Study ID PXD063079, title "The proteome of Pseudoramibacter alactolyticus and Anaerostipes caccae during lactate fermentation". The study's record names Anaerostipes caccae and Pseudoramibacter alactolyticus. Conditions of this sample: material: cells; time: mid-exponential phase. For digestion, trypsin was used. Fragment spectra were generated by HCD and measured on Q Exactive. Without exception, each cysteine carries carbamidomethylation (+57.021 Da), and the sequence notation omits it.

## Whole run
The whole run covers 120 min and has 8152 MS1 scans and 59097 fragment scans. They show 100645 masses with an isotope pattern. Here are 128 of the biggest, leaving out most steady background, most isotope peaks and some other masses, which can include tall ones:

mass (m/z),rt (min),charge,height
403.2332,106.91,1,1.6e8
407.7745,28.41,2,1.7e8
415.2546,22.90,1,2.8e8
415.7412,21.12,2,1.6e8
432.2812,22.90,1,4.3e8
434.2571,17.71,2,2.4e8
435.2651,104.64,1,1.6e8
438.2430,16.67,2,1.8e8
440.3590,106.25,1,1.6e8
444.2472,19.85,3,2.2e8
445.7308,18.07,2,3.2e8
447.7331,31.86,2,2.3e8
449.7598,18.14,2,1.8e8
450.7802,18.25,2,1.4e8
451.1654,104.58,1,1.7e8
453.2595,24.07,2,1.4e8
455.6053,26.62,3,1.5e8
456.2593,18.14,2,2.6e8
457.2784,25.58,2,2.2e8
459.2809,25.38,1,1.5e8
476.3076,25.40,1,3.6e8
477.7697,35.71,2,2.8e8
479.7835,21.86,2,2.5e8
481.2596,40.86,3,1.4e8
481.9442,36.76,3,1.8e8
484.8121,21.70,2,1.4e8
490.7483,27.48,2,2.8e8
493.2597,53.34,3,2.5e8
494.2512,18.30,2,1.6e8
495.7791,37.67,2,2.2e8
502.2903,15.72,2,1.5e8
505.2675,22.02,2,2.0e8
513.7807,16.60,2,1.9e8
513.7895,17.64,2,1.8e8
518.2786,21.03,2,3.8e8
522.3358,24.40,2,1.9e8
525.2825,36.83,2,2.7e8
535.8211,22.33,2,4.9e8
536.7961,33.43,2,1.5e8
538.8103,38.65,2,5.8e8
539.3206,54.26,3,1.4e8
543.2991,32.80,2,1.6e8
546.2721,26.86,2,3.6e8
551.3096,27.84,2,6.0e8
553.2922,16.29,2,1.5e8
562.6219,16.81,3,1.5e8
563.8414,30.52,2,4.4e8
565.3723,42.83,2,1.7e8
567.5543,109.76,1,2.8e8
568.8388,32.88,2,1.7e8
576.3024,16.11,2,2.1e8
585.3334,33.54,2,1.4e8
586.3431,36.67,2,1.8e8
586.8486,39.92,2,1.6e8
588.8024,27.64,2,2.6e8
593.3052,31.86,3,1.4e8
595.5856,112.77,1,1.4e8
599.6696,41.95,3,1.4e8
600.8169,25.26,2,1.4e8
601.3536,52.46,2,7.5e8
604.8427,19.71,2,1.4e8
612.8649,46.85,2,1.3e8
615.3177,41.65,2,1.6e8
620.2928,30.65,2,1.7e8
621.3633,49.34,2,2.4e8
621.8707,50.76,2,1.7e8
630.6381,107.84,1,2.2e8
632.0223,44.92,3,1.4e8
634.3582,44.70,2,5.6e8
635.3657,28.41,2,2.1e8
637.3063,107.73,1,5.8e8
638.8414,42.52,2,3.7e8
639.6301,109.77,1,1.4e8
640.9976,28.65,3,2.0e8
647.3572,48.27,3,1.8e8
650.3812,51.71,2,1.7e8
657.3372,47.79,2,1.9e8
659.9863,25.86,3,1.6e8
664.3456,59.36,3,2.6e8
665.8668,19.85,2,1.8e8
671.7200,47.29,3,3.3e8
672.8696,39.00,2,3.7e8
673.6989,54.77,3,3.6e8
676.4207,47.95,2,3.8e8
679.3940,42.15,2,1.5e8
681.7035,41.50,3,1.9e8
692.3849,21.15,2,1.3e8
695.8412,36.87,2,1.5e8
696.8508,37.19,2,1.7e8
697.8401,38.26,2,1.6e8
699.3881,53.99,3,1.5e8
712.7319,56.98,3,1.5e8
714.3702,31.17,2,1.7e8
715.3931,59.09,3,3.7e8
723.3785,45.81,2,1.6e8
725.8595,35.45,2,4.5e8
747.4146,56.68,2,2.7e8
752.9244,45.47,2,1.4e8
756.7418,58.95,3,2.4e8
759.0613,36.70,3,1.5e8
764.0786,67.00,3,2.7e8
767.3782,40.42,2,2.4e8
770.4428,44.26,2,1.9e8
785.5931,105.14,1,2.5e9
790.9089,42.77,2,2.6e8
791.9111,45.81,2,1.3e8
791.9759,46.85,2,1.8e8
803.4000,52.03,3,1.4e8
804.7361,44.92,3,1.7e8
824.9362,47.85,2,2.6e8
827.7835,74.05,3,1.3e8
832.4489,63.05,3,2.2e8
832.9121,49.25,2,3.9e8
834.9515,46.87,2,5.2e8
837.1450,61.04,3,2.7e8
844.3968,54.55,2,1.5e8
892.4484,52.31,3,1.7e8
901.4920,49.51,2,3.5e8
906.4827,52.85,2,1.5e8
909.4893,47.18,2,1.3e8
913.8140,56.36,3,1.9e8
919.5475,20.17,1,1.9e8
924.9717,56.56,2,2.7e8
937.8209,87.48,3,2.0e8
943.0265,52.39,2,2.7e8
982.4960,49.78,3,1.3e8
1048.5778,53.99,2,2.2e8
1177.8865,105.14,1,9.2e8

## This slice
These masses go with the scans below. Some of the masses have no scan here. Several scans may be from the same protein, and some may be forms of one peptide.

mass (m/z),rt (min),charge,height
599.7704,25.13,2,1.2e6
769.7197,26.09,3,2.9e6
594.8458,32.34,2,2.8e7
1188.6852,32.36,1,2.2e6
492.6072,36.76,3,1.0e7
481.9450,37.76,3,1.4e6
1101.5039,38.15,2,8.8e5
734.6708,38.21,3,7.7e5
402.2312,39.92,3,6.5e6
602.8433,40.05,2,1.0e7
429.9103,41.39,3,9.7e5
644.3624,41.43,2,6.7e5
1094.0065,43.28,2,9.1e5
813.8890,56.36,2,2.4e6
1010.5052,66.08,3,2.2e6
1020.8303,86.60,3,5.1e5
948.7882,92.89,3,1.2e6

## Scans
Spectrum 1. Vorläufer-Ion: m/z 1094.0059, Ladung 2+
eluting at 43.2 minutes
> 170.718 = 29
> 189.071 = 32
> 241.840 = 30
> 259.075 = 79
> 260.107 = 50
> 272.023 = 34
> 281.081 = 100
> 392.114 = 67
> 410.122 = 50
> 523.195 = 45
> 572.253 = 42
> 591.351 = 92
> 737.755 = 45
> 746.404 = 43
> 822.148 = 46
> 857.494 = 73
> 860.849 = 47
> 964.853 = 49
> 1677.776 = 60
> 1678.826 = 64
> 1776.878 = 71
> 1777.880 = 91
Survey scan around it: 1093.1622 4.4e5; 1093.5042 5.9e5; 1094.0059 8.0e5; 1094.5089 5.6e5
Putative peptide: KGLATLCIGGGMGCSTIVEM(ox)D picked at isotope +1
Estimated confidence: 0.60
Alternatives: none
Peaks accounted for: 281.081 = y2, 410.122 = y3, 857.494 = b8, 1776.878 = b18, 392.114 = y3-H2O, 1777.880 = b18 13C

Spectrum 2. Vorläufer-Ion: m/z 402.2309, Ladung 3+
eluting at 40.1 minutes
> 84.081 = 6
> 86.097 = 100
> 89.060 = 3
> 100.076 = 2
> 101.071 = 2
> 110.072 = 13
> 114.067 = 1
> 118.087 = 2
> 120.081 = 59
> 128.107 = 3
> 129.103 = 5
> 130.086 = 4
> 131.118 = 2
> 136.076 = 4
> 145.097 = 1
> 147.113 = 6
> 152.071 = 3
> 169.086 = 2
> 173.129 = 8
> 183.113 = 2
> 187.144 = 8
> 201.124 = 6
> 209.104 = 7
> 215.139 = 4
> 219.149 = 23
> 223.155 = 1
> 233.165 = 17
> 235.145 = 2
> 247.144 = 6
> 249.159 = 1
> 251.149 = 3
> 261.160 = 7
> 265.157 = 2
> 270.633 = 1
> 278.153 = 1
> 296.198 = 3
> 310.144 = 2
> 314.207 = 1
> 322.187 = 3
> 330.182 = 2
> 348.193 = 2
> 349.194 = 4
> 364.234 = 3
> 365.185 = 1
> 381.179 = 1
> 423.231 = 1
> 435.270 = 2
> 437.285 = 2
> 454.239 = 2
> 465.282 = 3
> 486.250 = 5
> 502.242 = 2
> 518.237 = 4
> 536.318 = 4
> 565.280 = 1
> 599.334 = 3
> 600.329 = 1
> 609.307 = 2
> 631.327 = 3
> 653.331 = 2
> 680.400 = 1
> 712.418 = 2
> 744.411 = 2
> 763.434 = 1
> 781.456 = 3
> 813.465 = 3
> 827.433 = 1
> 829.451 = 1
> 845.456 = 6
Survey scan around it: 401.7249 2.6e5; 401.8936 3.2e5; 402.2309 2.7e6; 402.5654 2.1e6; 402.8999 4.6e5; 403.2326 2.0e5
Putative peptide: IFVTLLHAM(diox)K
Estimated confidence: 0.55
Alternatives: none
Peaks accounted for: 147.113 = y1, 310.144 = y2, 381.179 = y3, 518.237 = y4, 631.327 = y5, 744.411 = y6, 845.456 = y7, 423.231 = y7++, 261.160 = b2, 129.103 = y1-H2O, 130.086 = y1-NH3, 827.433 = y7-H2O, 233.165 = a2, 173.129 = internal VT-CO, 183.113 = internal VT-H2O, 187.144 = internal TL-CO, 201.124 = internal VT, 209.104 = internal HA, 215.139 = internal TL, 219.149 = internal FV-CO, 223.155 = internal LH-CO, 247.144 = internal FV, 251.149 = internal LH, 296.198 = internal VTL-H2O, 314.207 = internal VTL, 322.187 = internal LHA, 330.182 = internal FVT-H2O, 348.193 = internal FVT, 364.234 = internal LLH, 435.270 = internal LLHA, 465.282 = internal TLLH, 84.081 = Imm-K-NH3, 86.097 = Imm-L/I, 110.072 = Imm-H, 120.081 = Imm-F

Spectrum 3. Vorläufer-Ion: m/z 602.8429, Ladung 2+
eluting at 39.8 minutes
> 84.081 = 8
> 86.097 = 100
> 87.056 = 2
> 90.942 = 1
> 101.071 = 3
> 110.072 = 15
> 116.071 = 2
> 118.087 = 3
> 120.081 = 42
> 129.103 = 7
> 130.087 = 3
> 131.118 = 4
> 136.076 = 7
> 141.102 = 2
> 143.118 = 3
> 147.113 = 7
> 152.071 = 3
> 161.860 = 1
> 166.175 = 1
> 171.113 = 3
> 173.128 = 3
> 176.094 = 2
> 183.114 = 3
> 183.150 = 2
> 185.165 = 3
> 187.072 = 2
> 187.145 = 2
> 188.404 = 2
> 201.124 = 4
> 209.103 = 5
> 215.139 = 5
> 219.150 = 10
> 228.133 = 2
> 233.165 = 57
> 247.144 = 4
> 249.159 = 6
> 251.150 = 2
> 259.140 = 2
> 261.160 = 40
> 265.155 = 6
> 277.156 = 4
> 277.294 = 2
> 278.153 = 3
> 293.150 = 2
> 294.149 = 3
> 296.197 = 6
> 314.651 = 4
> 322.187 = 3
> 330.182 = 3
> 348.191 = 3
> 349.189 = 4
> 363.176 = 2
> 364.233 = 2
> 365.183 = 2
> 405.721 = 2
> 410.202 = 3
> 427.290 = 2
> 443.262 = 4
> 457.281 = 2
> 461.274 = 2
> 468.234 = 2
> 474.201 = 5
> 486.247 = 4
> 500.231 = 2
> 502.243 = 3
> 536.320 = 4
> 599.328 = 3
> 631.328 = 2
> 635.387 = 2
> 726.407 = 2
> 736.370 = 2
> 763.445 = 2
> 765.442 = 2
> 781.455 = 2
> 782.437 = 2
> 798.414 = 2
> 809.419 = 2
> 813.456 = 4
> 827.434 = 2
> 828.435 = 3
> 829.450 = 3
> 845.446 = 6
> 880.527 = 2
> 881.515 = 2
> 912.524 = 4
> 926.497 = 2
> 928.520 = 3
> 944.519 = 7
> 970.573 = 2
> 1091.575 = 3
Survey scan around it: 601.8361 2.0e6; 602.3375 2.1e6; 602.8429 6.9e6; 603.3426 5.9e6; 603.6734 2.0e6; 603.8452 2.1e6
Putative peptide: IFVTLLH(ox)AM(ox)K
Estimated confidence: 0.65
Alternatives: none
Peaks accounted for: 147.113 = y1, 294.149 = y2, 365.183 = y3, 631.328 = y5, 845.446 = y7, 944.519 = y8, 1091.575 = y9, 261.160 = b2, 461.274 = b4, 129.103 = y1-H2O, 130.087 = y1-NH3, 500.231 = y4-H2O, 781.455 = y7-CH4SO, 827.434 = y7-H2O, 828.435 = y7-NH3, 880.527 = y8-CH4SO, 926.497 = y8-H2O, 443.262 = b4-H2O, 233.165 = a2, 173.128 = internal VT-CO, 183.114 = internal VT-H2O, 187.145 = internal TL-CO, 201.124 = internal VT, 215.139 = internal TL, 219.150 = internal FV-CO, 247.144 = internal FV, 330.182 = internal FVT-H2O, 348.191 = internal FVT, 427.290 = internal VTLL, 84.081 = Imm-K-NH3, 86.097 = Imm-L/I, 110.072 = Imm-H, 120.081 = Imm-F

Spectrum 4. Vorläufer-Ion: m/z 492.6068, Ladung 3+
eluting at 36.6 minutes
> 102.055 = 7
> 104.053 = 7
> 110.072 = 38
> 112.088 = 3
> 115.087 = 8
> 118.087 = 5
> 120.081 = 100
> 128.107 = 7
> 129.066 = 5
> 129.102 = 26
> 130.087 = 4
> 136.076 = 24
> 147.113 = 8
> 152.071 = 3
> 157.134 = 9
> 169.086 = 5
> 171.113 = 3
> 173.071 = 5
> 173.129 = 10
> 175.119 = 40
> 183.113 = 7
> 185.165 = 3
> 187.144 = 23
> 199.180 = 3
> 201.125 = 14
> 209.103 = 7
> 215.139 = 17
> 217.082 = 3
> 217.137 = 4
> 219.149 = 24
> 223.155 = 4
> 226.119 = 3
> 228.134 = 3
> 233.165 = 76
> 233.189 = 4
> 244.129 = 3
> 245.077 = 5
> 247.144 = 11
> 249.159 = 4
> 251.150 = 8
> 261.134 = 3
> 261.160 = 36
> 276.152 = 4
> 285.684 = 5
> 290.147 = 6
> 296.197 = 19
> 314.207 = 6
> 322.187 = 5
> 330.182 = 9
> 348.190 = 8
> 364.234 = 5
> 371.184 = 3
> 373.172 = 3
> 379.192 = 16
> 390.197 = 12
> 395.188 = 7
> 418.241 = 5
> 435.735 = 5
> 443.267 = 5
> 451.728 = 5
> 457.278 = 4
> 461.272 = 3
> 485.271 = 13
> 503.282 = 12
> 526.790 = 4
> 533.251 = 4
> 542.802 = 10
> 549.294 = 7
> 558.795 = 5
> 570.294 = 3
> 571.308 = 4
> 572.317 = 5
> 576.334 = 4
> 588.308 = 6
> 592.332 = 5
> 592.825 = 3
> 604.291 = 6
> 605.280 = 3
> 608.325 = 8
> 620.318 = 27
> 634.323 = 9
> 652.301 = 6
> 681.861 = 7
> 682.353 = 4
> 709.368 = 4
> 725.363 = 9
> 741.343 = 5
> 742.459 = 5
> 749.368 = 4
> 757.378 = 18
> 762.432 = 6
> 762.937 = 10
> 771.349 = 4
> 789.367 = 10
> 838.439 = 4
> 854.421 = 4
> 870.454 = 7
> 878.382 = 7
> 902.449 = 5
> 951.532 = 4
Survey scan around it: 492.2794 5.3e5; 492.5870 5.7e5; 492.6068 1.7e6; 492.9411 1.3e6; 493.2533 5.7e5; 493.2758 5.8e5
Putative peptide: IFVTLLHAM(diox)KDR
Estimated confidence: 0.45
Alternatives: none
Peaks accounted for: 175.119 = y1, 290.147 = y2, 418.241 = y3, 652.301 = y5, 789.367 = y6, 395.188 = y6++, 902.449 = y7, 451.728 = y7++, 558.795 = y9++, 608.325 = y10++, 681.861 = y11++, 261.160 = b2, 461.272 = b4, 771.349 = y6-H2O, 443.267 = b4-H2O, 233.165 = a2, 296.197 = internal VTL-H2O, 314.207 = internal VTL, 322.187 = internal LHA, 330.182 = internal FVT-H2O, 348.190 = internal FVT, 364.234 = internal LLH, 104.053 = Imm-M, 110.072 = Imm-H, 112.088 = Imm-R-NH3, 120.081 = Imm-F

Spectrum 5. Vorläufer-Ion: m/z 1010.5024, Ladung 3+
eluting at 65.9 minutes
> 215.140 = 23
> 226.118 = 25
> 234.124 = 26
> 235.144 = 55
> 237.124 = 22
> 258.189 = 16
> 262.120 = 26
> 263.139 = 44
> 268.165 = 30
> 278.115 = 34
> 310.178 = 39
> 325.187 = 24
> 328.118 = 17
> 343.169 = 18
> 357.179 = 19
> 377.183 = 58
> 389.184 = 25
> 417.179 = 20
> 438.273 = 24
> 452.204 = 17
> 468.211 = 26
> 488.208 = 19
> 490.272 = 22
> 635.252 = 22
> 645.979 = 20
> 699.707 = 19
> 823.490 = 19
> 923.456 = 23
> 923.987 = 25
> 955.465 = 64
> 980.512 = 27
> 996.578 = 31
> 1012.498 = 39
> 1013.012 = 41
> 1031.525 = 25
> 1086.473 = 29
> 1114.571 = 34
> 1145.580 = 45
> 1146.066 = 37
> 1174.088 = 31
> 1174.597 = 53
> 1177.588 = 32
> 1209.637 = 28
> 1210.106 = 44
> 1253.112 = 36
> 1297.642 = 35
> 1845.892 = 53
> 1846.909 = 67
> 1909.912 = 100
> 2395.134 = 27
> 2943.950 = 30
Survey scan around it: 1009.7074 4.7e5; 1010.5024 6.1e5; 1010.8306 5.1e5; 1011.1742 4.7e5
Putative peptide: VYNFSAGPAVLPEEVLKEAAEEM(ox)LDYK picked at isotope +1
Estimated confidence: 0.80
Alternatives: VYNFSAGPAVLP(ox)EEVLKEAAEEMLDYK picked at isotope +1 (0.10)
Positional isomers that this scan does not fully resolve.
Peaks accounted for under the best match: 310.178 = y2, 343.169 = y5++, 1909.912 = y16, 955.465 = y16++, 1145.580 = y20++, 1174.088 = y21++, 1253.112 = y23++, 263.139 = b2, 377.183 = b3, 923.456 = y16-CH4SO++, 235.144 = a2, 226.118 = internal AGP, 268.165 = internal PAV, 325.187 = internal GPAV, 1174.597 = y21++ 13C

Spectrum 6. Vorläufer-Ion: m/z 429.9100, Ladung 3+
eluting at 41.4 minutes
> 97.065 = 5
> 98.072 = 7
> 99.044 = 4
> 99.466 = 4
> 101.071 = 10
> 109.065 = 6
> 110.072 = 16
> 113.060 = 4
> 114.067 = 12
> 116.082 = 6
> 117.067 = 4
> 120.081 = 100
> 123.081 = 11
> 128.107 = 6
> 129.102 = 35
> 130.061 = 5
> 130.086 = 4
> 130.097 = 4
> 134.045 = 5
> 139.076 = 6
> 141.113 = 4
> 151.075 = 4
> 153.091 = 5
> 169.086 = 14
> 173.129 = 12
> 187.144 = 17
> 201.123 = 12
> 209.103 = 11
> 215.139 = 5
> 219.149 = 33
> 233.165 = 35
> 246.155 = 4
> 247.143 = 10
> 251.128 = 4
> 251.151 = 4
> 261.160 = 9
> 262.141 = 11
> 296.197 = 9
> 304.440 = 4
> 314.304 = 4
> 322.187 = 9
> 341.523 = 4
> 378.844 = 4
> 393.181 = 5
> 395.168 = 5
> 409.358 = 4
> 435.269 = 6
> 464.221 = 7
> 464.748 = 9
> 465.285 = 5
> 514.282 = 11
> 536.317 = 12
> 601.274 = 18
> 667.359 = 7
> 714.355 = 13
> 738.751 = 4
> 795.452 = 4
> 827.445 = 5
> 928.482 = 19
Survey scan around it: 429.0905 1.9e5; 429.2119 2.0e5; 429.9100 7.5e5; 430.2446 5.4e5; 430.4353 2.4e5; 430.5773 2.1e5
Putative peptide: IFVTLLHAMKD
Estimated confidence: 0.99
Alternatives: none
Peaks accounted for: 134.045 = y1, 262.141 = y2, 393.181 = y3, 464.221 = y4, 601.274 = y5, 714.355 = y6, 827.445 = y7, 928.482 = y8, 464.748 = y8++, 514.282 = y9++, 261.160 = b2, 233.165 = a2, 173.129 = internal VT-CO, 187.144 = internal TL-CO, 201.123 = internal VT, 209.103 = internal HA, 215.139 = internal TL, 219.149 = internal FV-CO, 247.143 = internal FV, 251.151 = internal LH, 322.187 = internal LHA, 435.269 = internal LLHA, 465.285 = internal TLLH, 110.072 = Imm-H, 120.081 = Imm-F

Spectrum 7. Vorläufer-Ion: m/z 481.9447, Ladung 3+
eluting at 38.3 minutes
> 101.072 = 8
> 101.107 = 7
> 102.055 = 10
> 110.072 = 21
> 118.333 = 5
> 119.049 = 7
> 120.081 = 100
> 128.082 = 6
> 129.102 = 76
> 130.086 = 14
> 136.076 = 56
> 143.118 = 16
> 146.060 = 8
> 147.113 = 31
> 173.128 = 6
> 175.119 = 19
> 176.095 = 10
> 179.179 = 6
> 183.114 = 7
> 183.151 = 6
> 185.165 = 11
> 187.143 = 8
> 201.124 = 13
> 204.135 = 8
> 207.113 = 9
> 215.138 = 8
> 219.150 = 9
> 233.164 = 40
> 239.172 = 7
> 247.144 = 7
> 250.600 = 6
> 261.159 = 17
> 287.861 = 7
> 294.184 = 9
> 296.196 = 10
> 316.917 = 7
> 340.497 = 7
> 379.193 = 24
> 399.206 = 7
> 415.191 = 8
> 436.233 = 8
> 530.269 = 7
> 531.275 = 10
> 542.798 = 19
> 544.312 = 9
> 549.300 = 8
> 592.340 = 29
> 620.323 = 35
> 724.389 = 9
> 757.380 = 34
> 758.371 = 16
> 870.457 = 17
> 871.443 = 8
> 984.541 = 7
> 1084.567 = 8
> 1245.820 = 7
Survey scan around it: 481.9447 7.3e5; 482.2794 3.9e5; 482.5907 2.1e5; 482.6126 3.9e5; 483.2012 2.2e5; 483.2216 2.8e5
Against scan 6, the neutral mass is about 156.10 Da heavier. Shared peaks include scan 6's b2. Shifted by that mass, divided by the ion's charge: that scan's y4 to 620.323 (y5 here), y5 to 757.380 (y6 here), y6 to 870.457 (y7 here), y8++ to 542.798 (y9++ here), y9++ to 592.340 (y10++ here).
Putative peptide: IFVTLLHAMKDR
Estimated confidence: 0.99
Alternatives: none
Peaks accounted for: 175.119 = y1, 620.323 = y5, 757.380 = y6, 379.193 = y6++, 870.457 = y7, 542.798 = y9++, 592.340 = y10++, 261.159 = b2, 531.275 = y4-H2O, 233.164 = a2, 173.128 = internal VT-CO, 183.114 = internal VT-H2O, 187.143 = internal TL-CO, 201.124 = internal VT, 215.138 = internal TL, 219.150 = internal FV-CO, 247.144 = internal FV, 101.107 = Imm-K, 110.072 = Imm-H, 120.081 = Imm-F

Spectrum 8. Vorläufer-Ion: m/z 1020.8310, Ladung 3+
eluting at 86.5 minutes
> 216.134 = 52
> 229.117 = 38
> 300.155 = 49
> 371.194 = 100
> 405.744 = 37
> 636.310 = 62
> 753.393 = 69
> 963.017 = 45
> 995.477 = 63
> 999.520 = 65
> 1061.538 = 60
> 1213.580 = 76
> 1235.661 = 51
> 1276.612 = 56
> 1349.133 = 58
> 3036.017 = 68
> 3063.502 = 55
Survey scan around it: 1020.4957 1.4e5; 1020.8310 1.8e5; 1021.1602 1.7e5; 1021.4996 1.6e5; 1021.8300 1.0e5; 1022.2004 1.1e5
Putative peptide: SKM(ox)FSDIIETAEADLRELMNIPDNYK picked at isotope +1
Estimated confidence: 0.55
Alternatives: SKMFSDIIETAEADLRELM(ox)NIPDNYK picked at isotope +1 (0.05)
Positional isomers that this scan does not fully resolve.
Peaks accounted for under the best match: 636.310 = y5, 753.393 = y12++, 1349.133 = y23++, 216.134 = b2, 300.155 = internal ADL

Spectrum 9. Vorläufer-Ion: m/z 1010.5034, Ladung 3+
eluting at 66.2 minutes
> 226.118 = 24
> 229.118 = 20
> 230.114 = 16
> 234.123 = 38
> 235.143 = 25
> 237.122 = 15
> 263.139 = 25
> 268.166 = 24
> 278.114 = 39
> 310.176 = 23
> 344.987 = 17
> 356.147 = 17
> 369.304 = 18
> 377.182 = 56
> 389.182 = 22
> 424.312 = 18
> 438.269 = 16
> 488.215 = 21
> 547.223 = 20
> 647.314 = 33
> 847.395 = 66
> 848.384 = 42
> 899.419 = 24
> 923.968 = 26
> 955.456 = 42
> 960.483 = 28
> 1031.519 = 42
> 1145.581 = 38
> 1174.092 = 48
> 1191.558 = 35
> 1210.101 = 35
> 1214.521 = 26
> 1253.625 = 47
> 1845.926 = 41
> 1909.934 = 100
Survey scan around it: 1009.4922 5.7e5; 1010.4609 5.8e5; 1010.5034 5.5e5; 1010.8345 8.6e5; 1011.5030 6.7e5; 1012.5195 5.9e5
Putative peptide: VYNFSAGPAVLPEEVLKEAAEEM(ox)LDYK picked at isotope +1
Estimated confidence: 0.90
Alternatives: none
Peaks accounted for: 310.176 = y2, 1214.521 = y10, 955.456 = y16++, 1145.581 = y20++, 1174.092 = y21++, 263.139 = b2, 377.182 = b3, 235.143 = a2, 226.118 = internal AGP, 268.166 = internal PAV, 356.147 = internal PEE

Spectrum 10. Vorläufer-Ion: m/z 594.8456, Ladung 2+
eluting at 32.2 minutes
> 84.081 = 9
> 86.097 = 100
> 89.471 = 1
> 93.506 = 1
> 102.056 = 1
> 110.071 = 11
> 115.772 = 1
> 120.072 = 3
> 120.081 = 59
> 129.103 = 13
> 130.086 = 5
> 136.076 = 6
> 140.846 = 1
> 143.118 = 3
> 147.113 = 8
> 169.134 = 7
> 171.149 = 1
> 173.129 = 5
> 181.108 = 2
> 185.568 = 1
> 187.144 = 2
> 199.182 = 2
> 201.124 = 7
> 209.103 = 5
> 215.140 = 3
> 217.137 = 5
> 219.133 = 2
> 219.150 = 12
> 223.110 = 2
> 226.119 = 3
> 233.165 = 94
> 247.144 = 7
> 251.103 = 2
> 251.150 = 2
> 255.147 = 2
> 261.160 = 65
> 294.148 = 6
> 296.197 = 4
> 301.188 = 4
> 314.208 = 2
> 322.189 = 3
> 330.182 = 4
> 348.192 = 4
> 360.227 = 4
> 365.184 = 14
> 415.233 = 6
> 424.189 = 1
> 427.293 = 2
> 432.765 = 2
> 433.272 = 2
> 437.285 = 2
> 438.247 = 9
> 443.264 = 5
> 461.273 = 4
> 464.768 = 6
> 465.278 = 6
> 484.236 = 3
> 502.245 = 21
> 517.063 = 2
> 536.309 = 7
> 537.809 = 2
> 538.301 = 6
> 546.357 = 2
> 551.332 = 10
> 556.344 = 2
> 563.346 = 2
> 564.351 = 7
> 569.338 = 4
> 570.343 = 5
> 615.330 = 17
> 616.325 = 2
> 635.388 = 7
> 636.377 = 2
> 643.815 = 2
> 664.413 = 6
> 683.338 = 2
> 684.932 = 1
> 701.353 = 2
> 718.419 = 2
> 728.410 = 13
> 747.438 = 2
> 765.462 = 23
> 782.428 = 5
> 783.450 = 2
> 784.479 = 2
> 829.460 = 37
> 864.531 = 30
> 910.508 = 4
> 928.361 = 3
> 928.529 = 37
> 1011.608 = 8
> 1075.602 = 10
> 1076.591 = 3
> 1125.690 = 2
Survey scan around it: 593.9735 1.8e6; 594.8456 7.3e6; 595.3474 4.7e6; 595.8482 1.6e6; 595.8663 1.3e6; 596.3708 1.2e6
Relative to scan 6, this peptide measures about 99.03 Da lighter. Recurring here: scan 6's b2. Moved by the same mass: scan 6's y3 to 294.148 (y2 here), y4 to 365.184 (y3 here), y5 to 502.245 (y4 here), y6 to 615.330 (y5 here), y7 to 728.410 (y6 here).
Putative peptide: IFVTLLHAM(ox)K
Estimated confidence: 0.99
Alternatives: none
Peaks accounted for: 147.113 = y1, 294.148 = y2, 365.184 = y3, 502.245 = y4, 615.330 = y5, 728.410 = y6, 829.460 = y7, 415.233 = y7++, 928.529 = y8, 464.768 = y8++, 1075.602 = y9, 538.301 = y9++, 261.160 = b2, 360.227 = b3, 461.273 = b4, 129.103 = y1-H2O, 130.086 = y1-NH3, 301.188 = y3-CH4SO, 438.247 = y4-CH4SO, 484.236 = y4-H2O, 551.332 = y5-CH4SO, 664.413 = y6-CH4SO, 765.462 = y7-CH4SO, 864.531 = y8-CH4SO, 910.508 = y8-H2O, 443.264 = b4-H2O, 556.344 = b5-H2O, 233.165 = a2, 173.129 = internal VT-CO, 181.108 = internal HA-CO, 187.144 = internal TL-CO, 201.124 = internal VT, 209.103 = internal HA, 215.140 = internal TL, 219.150 = internal FV-CO, 247.144 = internal FV, 251.150 = internal LH, 296.197 = internal VTL-H2O, 314.208 = internal VTL, 322.189 = internal LHA, 330.182 = internal FVT-H2O, 348.192 = internal FVT, 427.293 = internal VTLL, 84.081 = Imm-K-NH3, 86.097 = Imm-L/I, 110.071 = Imm-H, 120.081 = Imm-F

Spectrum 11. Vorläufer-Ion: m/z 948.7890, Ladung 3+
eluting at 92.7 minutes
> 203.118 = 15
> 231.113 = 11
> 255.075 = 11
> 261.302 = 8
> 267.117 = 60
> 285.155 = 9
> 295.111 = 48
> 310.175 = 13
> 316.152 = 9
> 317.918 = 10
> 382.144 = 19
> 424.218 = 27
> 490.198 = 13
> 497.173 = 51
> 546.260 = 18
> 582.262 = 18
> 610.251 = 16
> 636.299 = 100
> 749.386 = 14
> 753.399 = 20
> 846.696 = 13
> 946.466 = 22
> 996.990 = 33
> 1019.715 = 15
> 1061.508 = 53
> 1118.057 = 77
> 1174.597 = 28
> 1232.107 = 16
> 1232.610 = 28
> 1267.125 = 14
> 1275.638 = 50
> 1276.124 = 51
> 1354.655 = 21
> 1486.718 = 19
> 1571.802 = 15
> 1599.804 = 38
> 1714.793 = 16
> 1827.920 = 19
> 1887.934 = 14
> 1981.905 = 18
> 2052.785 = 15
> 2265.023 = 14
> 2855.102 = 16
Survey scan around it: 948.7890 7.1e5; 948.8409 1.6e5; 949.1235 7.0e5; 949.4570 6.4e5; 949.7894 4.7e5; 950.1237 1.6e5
Putative peptide: M(ox)FSDIIETAEADLRELMNIPDNYK
Estimated confidence: 0.99
Alternatives: none
Peaks accounted for: 310.175 = y2, 424.218 = y3, 636.299 = y5, 749.386 = y6, 753.399 = y12++, 946.466 = y16++, 996.990 = y17++, 1061.508 = y18++, 1118.057 = y19++, 1174.597 = y20++, 1232.107 = y21++, 1275.638 = y22++, 295.111 = b2, 382.144 = b3, 497.173 = b4, 610.251 = b5, 1981.905 = b17, 1267.125 = y22-NH3++, 231.113 = b2-CH4SO, 546.260 = b5-CH4SO, 267.117 = a2, 582.262 = a5, 316.152 = internal SDI, 1232.610 = y21++ 13C

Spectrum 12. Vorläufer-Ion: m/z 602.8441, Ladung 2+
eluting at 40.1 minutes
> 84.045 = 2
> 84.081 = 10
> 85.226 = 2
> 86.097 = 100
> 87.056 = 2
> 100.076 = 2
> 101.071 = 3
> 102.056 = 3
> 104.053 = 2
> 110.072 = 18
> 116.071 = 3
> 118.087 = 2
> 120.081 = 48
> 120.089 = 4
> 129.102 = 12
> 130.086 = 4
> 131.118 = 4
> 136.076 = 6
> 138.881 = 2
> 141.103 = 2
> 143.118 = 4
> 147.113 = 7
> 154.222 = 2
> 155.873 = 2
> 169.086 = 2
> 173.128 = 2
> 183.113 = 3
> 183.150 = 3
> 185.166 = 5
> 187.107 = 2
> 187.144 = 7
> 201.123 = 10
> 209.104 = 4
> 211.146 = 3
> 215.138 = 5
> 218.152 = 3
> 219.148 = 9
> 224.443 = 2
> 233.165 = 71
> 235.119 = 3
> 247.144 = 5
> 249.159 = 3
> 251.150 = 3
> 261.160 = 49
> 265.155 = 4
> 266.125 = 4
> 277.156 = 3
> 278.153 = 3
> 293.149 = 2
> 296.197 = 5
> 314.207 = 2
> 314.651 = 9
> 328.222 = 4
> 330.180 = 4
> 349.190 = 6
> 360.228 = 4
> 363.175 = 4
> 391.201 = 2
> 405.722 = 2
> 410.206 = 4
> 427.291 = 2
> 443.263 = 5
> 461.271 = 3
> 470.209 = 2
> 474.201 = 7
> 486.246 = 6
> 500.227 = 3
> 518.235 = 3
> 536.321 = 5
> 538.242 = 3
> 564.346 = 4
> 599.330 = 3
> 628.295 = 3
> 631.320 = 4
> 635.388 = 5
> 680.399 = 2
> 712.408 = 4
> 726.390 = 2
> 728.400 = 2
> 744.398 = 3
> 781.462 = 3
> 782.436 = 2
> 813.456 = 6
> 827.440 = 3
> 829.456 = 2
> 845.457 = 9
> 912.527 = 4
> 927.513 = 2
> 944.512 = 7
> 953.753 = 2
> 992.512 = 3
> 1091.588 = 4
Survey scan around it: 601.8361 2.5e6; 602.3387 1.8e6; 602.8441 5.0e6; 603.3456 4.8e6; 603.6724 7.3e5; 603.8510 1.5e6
Compared with scan 10, the neutral mass is about 16.00 Da heavier. Shared peaks include scan 10's b2, b3, b4 and y1. Moved by the same mass: that scan's y4 to 518.235, y5 to 631.320, y6 to 744.398, y7 to 845.457, y8 to 944.512.
Putative peptide: IFVTLLH(ox)AM(ox)K
Estimated confidence: 0.70
Alternatives: none
Peaks accounted for: 147.113 = y1, 518.235 = y4, 631.320 = y5, 744.398 = y6, 845.457 = y7, 944.512 = y8, 1091.588 = y9, 261.160 = b2, 360.228 = b3, 461.271 = b4, 129.102 = y1-H2O, 130.086 = y1-NH3, 500.227 = y4-H2O, 827.440 = y7-H2O, 927.513 = y8-NH3, 443.263 = b4-H2O, 233.165 = a2, 173.128 = internal VT-CO, 183.113 = internal VT-H2O, 187.144 = internal TL-CO, 201.123 = internal VT, 215.138 = internal TL, 219.148 = internal FV-CO, 247.144 = internal FV, 296.197 = internal VTL-H2O, 314.207 = internal VTL, 328.222 = internal TLL, 427.291 = internal VTLL, 84.081 = Imm-K-NH3, 86.097 = Imm-L/I, 104.053 = Imm-M, 110.072 = Imm-H, 120.081 = Imm-F

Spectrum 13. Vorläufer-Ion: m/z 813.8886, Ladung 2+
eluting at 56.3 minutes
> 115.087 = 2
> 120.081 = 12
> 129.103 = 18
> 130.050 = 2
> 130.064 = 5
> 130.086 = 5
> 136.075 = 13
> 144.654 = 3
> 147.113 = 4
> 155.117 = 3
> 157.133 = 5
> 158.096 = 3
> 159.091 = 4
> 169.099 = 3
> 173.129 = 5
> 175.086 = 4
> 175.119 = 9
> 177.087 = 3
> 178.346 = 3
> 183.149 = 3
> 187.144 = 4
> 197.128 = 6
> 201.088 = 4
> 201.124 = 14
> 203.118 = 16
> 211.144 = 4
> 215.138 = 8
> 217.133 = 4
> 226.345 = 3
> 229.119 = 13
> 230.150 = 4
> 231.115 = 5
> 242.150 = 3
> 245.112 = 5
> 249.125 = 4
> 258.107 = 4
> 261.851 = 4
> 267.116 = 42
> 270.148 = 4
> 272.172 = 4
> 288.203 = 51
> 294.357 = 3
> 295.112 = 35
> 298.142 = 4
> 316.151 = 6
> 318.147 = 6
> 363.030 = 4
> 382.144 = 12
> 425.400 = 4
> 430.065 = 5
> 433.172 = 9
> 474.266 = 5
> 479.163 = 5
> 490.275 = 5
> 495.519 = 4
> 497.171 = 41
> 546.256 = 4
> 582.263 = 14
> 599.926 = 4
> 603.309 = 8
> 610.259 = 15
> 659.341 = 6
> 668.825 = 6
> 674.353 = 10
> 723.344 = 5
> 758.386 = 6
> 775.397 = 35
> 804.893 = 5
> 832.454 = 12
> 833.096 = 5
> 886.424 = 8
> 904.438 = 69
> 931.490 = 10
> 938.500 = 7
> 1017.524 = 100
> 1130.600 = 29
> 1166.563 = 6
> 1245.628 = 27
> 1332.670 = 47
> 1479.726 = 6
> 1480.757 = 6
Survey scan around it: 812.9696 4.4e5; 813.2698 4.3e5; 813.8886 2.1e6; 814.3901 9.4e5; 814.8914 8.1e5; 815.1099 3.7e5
Compared with scan 11, this peptide measures about 1217.58 Da lighter. The peaks in common include scan 11's b2, b3, b4 and b5.
Putative peptide: M(ox)FSDIIETAEADLR
Estimated confidence: 0.99
Alternatives: none
Peaks accounted for: 175.119 = y1, 288.203 = y2, 474.266 = y4, 603.309 = y5, 674.353 = y6, 775.397 = y7, 904.438 = y8, 1017.524 = y9, 1130.600 = y10, 1245.628 = y11, 1332.670 = y12, 1479.726 = y13, 295.112 = b2, 382.144 = b3, 497.171 = b4, 610.259 = b5, 723.344 = b6, 886.424 = y8-H2O, 231.115 = b2-CH4SO, 318.147 = b3-CH4SO, 433.172 = b4-CH4SO, 479.163 = b4-H2O, 546.256 = b5-CH4SO, 659.341 = b6-CH4SO, 267.116 = a2, 582.263 = a5, 804.893 = p-H2O++, 201.088 = internal AE, 201.124 = internal DI-CO, 229.119 = internal DI, 298.142 = internal SDI-H2O, 316.151 = internal SDI, 120.081 = Imm-F

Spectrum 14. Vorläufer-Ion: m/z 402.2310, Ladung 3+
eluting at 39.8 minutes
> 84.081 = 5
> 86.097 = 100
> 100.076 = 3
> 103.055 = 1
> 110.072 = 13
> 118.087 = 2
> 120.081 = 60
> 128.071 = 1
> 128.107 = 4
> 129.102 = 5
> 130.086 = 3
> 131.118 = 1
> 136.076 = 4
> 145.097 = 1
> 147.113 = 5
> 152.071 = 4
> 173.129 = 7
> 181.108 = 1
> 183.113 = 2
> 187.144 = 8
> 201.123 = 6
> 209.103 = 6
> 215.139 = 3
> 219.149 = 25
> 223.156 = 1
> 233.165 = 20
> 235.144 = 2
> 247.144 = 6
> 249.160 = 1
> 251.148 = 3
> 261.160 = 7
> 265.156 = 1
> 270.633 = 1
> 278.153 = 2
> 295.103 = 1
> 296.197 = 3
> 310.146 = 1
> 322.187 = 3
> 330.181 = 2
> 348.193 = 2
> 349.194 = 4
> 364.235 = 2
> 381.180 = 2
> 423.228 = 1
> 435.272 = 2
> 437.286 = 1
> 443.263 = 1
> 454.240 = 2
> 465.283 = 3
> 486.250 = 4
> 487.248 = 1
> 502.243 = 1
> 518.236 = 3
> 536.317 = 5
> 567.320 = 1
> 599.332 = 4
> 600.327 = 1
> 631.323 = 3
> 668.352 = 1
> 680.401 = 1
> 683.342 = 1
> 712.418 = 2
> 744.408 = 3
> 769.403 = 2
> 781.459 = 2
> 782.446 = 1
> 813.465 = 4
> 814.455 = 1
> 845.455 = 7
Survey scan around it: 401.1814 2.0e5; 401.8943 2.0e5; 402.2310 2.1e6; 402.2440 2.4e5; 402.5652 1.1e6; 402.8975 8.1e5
Against scan 10, this peptide measures about 15.99 Da heavier. The peaks in common include that scan's b2 and y1. Shifted by that mass: that scan's y2 to 310.146, y3 to 381.180, y4 to 518.236, y5 to 631.323, y6 to 744.408.
Putative peptide: IFVTLLHAM(diox)K
Estimated confidence: 0.65
Alternatives: none
Peaks accounted for: 147.113 = y1, 310.146 = y2, 381.180 = y3, 518.236 = y4, 631.323 = y5, 744.408 = y6, 845.455 = y7, 423.228 = y7++, 261.160 = b2, 129.102 = y1-H2O, 130.086 = y1-NH3, 443.263 = b4-H2O, 233.165 = a2, 173.129 = internal VT-CO, 181.108 = internal HA-CO, 183.113 = internal VT-H2O, 187.144 = internal TL-CO, 201.123 = internal VT, 209.103 = internal HA, 215.139 = internal TL, 219.149 = internal FV-CO, 223.156 = internal LH-CO, 247.144 = internal FV, 251.148 = internal LH, 322.187 = internal LHA, 330.181 = internal FVT-H2O, 348.193 = internal FVT, 364.235 = internal LLH, 435.272 = internal LLHA, 465.283 = internal TLLH, 84.081 = Imm-K-NH3, 86.097 = Imm-L/I, 110.072 = Imm-H, 120.081 = Imm-F

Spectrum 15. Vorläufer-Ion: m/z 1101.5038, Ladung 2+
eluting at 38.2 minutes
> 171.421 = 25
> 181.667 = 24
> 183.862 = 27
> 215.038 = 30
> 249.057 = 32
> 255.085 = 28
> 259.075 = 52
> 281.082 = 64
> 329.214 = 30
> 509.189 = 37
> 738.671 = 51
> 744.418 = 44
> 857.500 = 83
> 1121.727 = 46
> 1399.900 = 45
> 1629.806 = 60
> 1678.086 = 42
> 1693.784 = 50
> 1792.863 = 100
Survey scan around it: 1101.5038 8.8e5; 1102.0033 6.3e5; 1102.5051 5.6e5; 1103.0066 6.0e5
Putative peptide: KGLATLCIGGGM(ox)GCSTIVEM(ox)D
Estimated confidence: 0.90
Alternatives: none
Peaks accounted for: 281.082 = y2, 509.189 = y4, 744.418 = b7, 857.500 = b8, 1693.784 = b17, 1792.863 = b18, 1629.806 = b17-CH4SO

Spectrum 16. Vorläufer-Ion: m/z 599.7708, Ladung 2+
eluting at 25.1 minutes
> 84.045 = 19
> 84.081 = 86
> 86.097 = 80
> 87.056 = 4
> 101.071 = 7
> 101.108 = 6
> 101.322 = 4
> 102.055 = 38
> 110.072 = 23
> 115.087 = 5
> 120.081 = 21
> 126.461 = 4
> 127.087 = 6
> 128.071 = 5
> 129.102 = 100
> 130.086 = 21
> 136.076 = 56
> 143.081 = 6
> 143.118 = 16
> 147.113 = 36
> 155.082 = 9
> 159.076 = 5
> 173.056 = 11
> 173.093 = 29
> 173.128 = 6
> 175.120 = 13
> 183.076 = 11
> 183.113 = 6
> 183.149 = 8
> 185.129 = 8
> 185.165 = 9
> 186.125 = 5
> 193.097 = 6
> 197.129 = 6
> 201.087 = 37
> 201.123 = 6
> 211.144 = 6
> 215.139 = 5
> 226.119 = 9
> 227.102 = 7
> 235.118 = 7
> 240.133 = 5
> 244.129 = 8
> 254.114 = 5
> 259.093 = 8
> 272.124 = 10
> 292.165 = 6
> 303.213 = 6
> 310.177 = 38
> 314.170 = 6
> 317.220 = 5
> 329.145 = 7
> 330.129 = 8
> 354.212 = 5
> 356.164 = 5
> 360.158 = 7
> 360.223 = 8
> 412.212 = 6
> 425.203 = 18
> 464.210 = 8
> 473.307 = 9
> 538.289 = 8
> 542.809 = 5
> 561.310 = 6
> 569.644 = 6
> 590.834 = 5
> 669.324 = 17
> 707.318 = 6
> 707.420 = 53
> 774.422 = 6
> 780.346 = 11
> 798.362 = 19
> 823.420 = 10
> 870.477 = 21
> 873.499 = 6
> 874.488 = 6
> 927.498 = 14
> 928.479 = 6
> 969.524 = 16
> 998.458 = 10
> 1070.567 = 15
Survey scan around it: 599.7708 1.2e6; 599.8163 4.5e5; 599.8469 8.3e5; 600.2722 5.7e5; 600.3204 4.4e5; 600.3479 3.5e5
Putative peptide: EAAEEMLDYK
Estimated confidence: 0.99
Alternatives: none
Peaks accounted for: 147.113 = y1, 310.177 = y2, 425.203 = y3, 538.289 = y4, 669.324 = y5, 798.362 = y6, 464.210 = y7++, 998.458 = y8, 201.087 = b2, 272.124 = b3, 129.102 = y1-H2O, 130.086 = y1-NH3, 292.165 = y2-H2O, 183.076 = b2-H2O, 254.114 = b3-H2O, 102.055 = a1, 173.093 = a2, 244.129 = a3, 330.129 = internal AEE, 360.158 = internal MLD, 84.045 = Imm-E-H2O, 84.081 = Imm-K-NH3, 86.097 = Imm-L/I, 101.108 = Imm-K, 136.076 = Imm-Y

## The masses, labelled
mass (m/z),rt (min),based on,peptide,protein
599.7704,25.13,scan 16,EAAEEMLDYK,serC
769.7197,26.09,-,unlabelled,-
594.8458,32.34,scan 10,IFVTLLHAM(ox)K,Acetyl-CoA acetyltransferase (B0M9N4)
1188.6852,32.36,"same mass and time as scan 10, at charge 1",IFVTLLHAM(ox)K,Acetyl-CoA acetyltransferase (B0M9N4)
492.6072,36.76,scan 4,IFVTLLHAM(diox)KDR (only a guess),"Acetyl-CoA acetyltransferase (B0M9N4), if the peptide is right"
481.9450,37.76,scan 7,IFVTLLHAMKDR,Acetyl-CoA acetyltransferase (B0M9N4)
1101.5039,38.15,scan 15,KGLATLCIGGGM(ox)GCSTIVEM(ox)D,Acetyl-CoA acetyltransferase (B0M9N4)
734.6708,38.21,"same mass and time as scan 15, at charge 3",KGLATLCIGGGM(ox)GCSTIVEM(ox)D,Acetyl-CoA acetyltransferase (B0M9N4)
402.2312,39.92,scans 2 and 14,IFVTLLHAM(diox)K (uncertain),"Acetyl-CoA acetyltransferase (B0M9N4), if the peptide is right"
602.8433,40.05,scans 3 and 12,IFVTLLH(ox)AM(ox)K (uncertain),"Acetyl-CoA acetyltransferase (B0M9N4), if the peptide is right"
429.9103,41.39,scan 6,IFVTLLHAMKD,Acetyl-CoA acetyltransferase (B0M9N4)
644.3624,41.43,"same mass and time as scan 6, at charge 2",IFVTLLHAMKD,Acetyl-CoA acetyltransferase (B0M9N4)
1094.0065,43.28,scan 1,KGLATLCIGGGMGCSTIVEM(ox)D picked at isotope +1 (uncertain),"Acetyl-CoA acetyltransferase (B0M9N4), if the peptide is right"
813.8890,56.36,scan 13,M(ox)FSDIIETAEADLR,serC
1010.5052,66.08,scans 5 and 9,VYNFSAGPAVLPEEVLKEAAEEM(ox)LDYK picked at isotope +1,serC
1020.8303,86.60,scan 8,SKM(ox)FSDIIETAEADLRELMNIPDNYK picked at isotope +1 (uncertain),"serC, if the peptide is right"
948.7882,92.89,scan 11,M(ox)FSDIIETAEADLRELMNIPDNYK,serC

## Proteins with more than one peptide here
- Scans 5, 9, 11, 13 and 16: 4 peptides of Phosphoserine aminotransferase (serC, B0MCE5, Anaerostipes caccae). These scans cover residues 6-32 and 47-70 of its 362 residues. Scan 8 may belong here too.
- Scans 6, 7, 10 and 15: 4 peptides of Acetyl-CoA acetyltransferase (ANACAC_00256, B0M9N4, Anaerostipes caccae). These scans cover residues 358-369 and 373-393 of its 393 residues. Scans 1, 2, 3, 4, 12 and 14 may belong here too.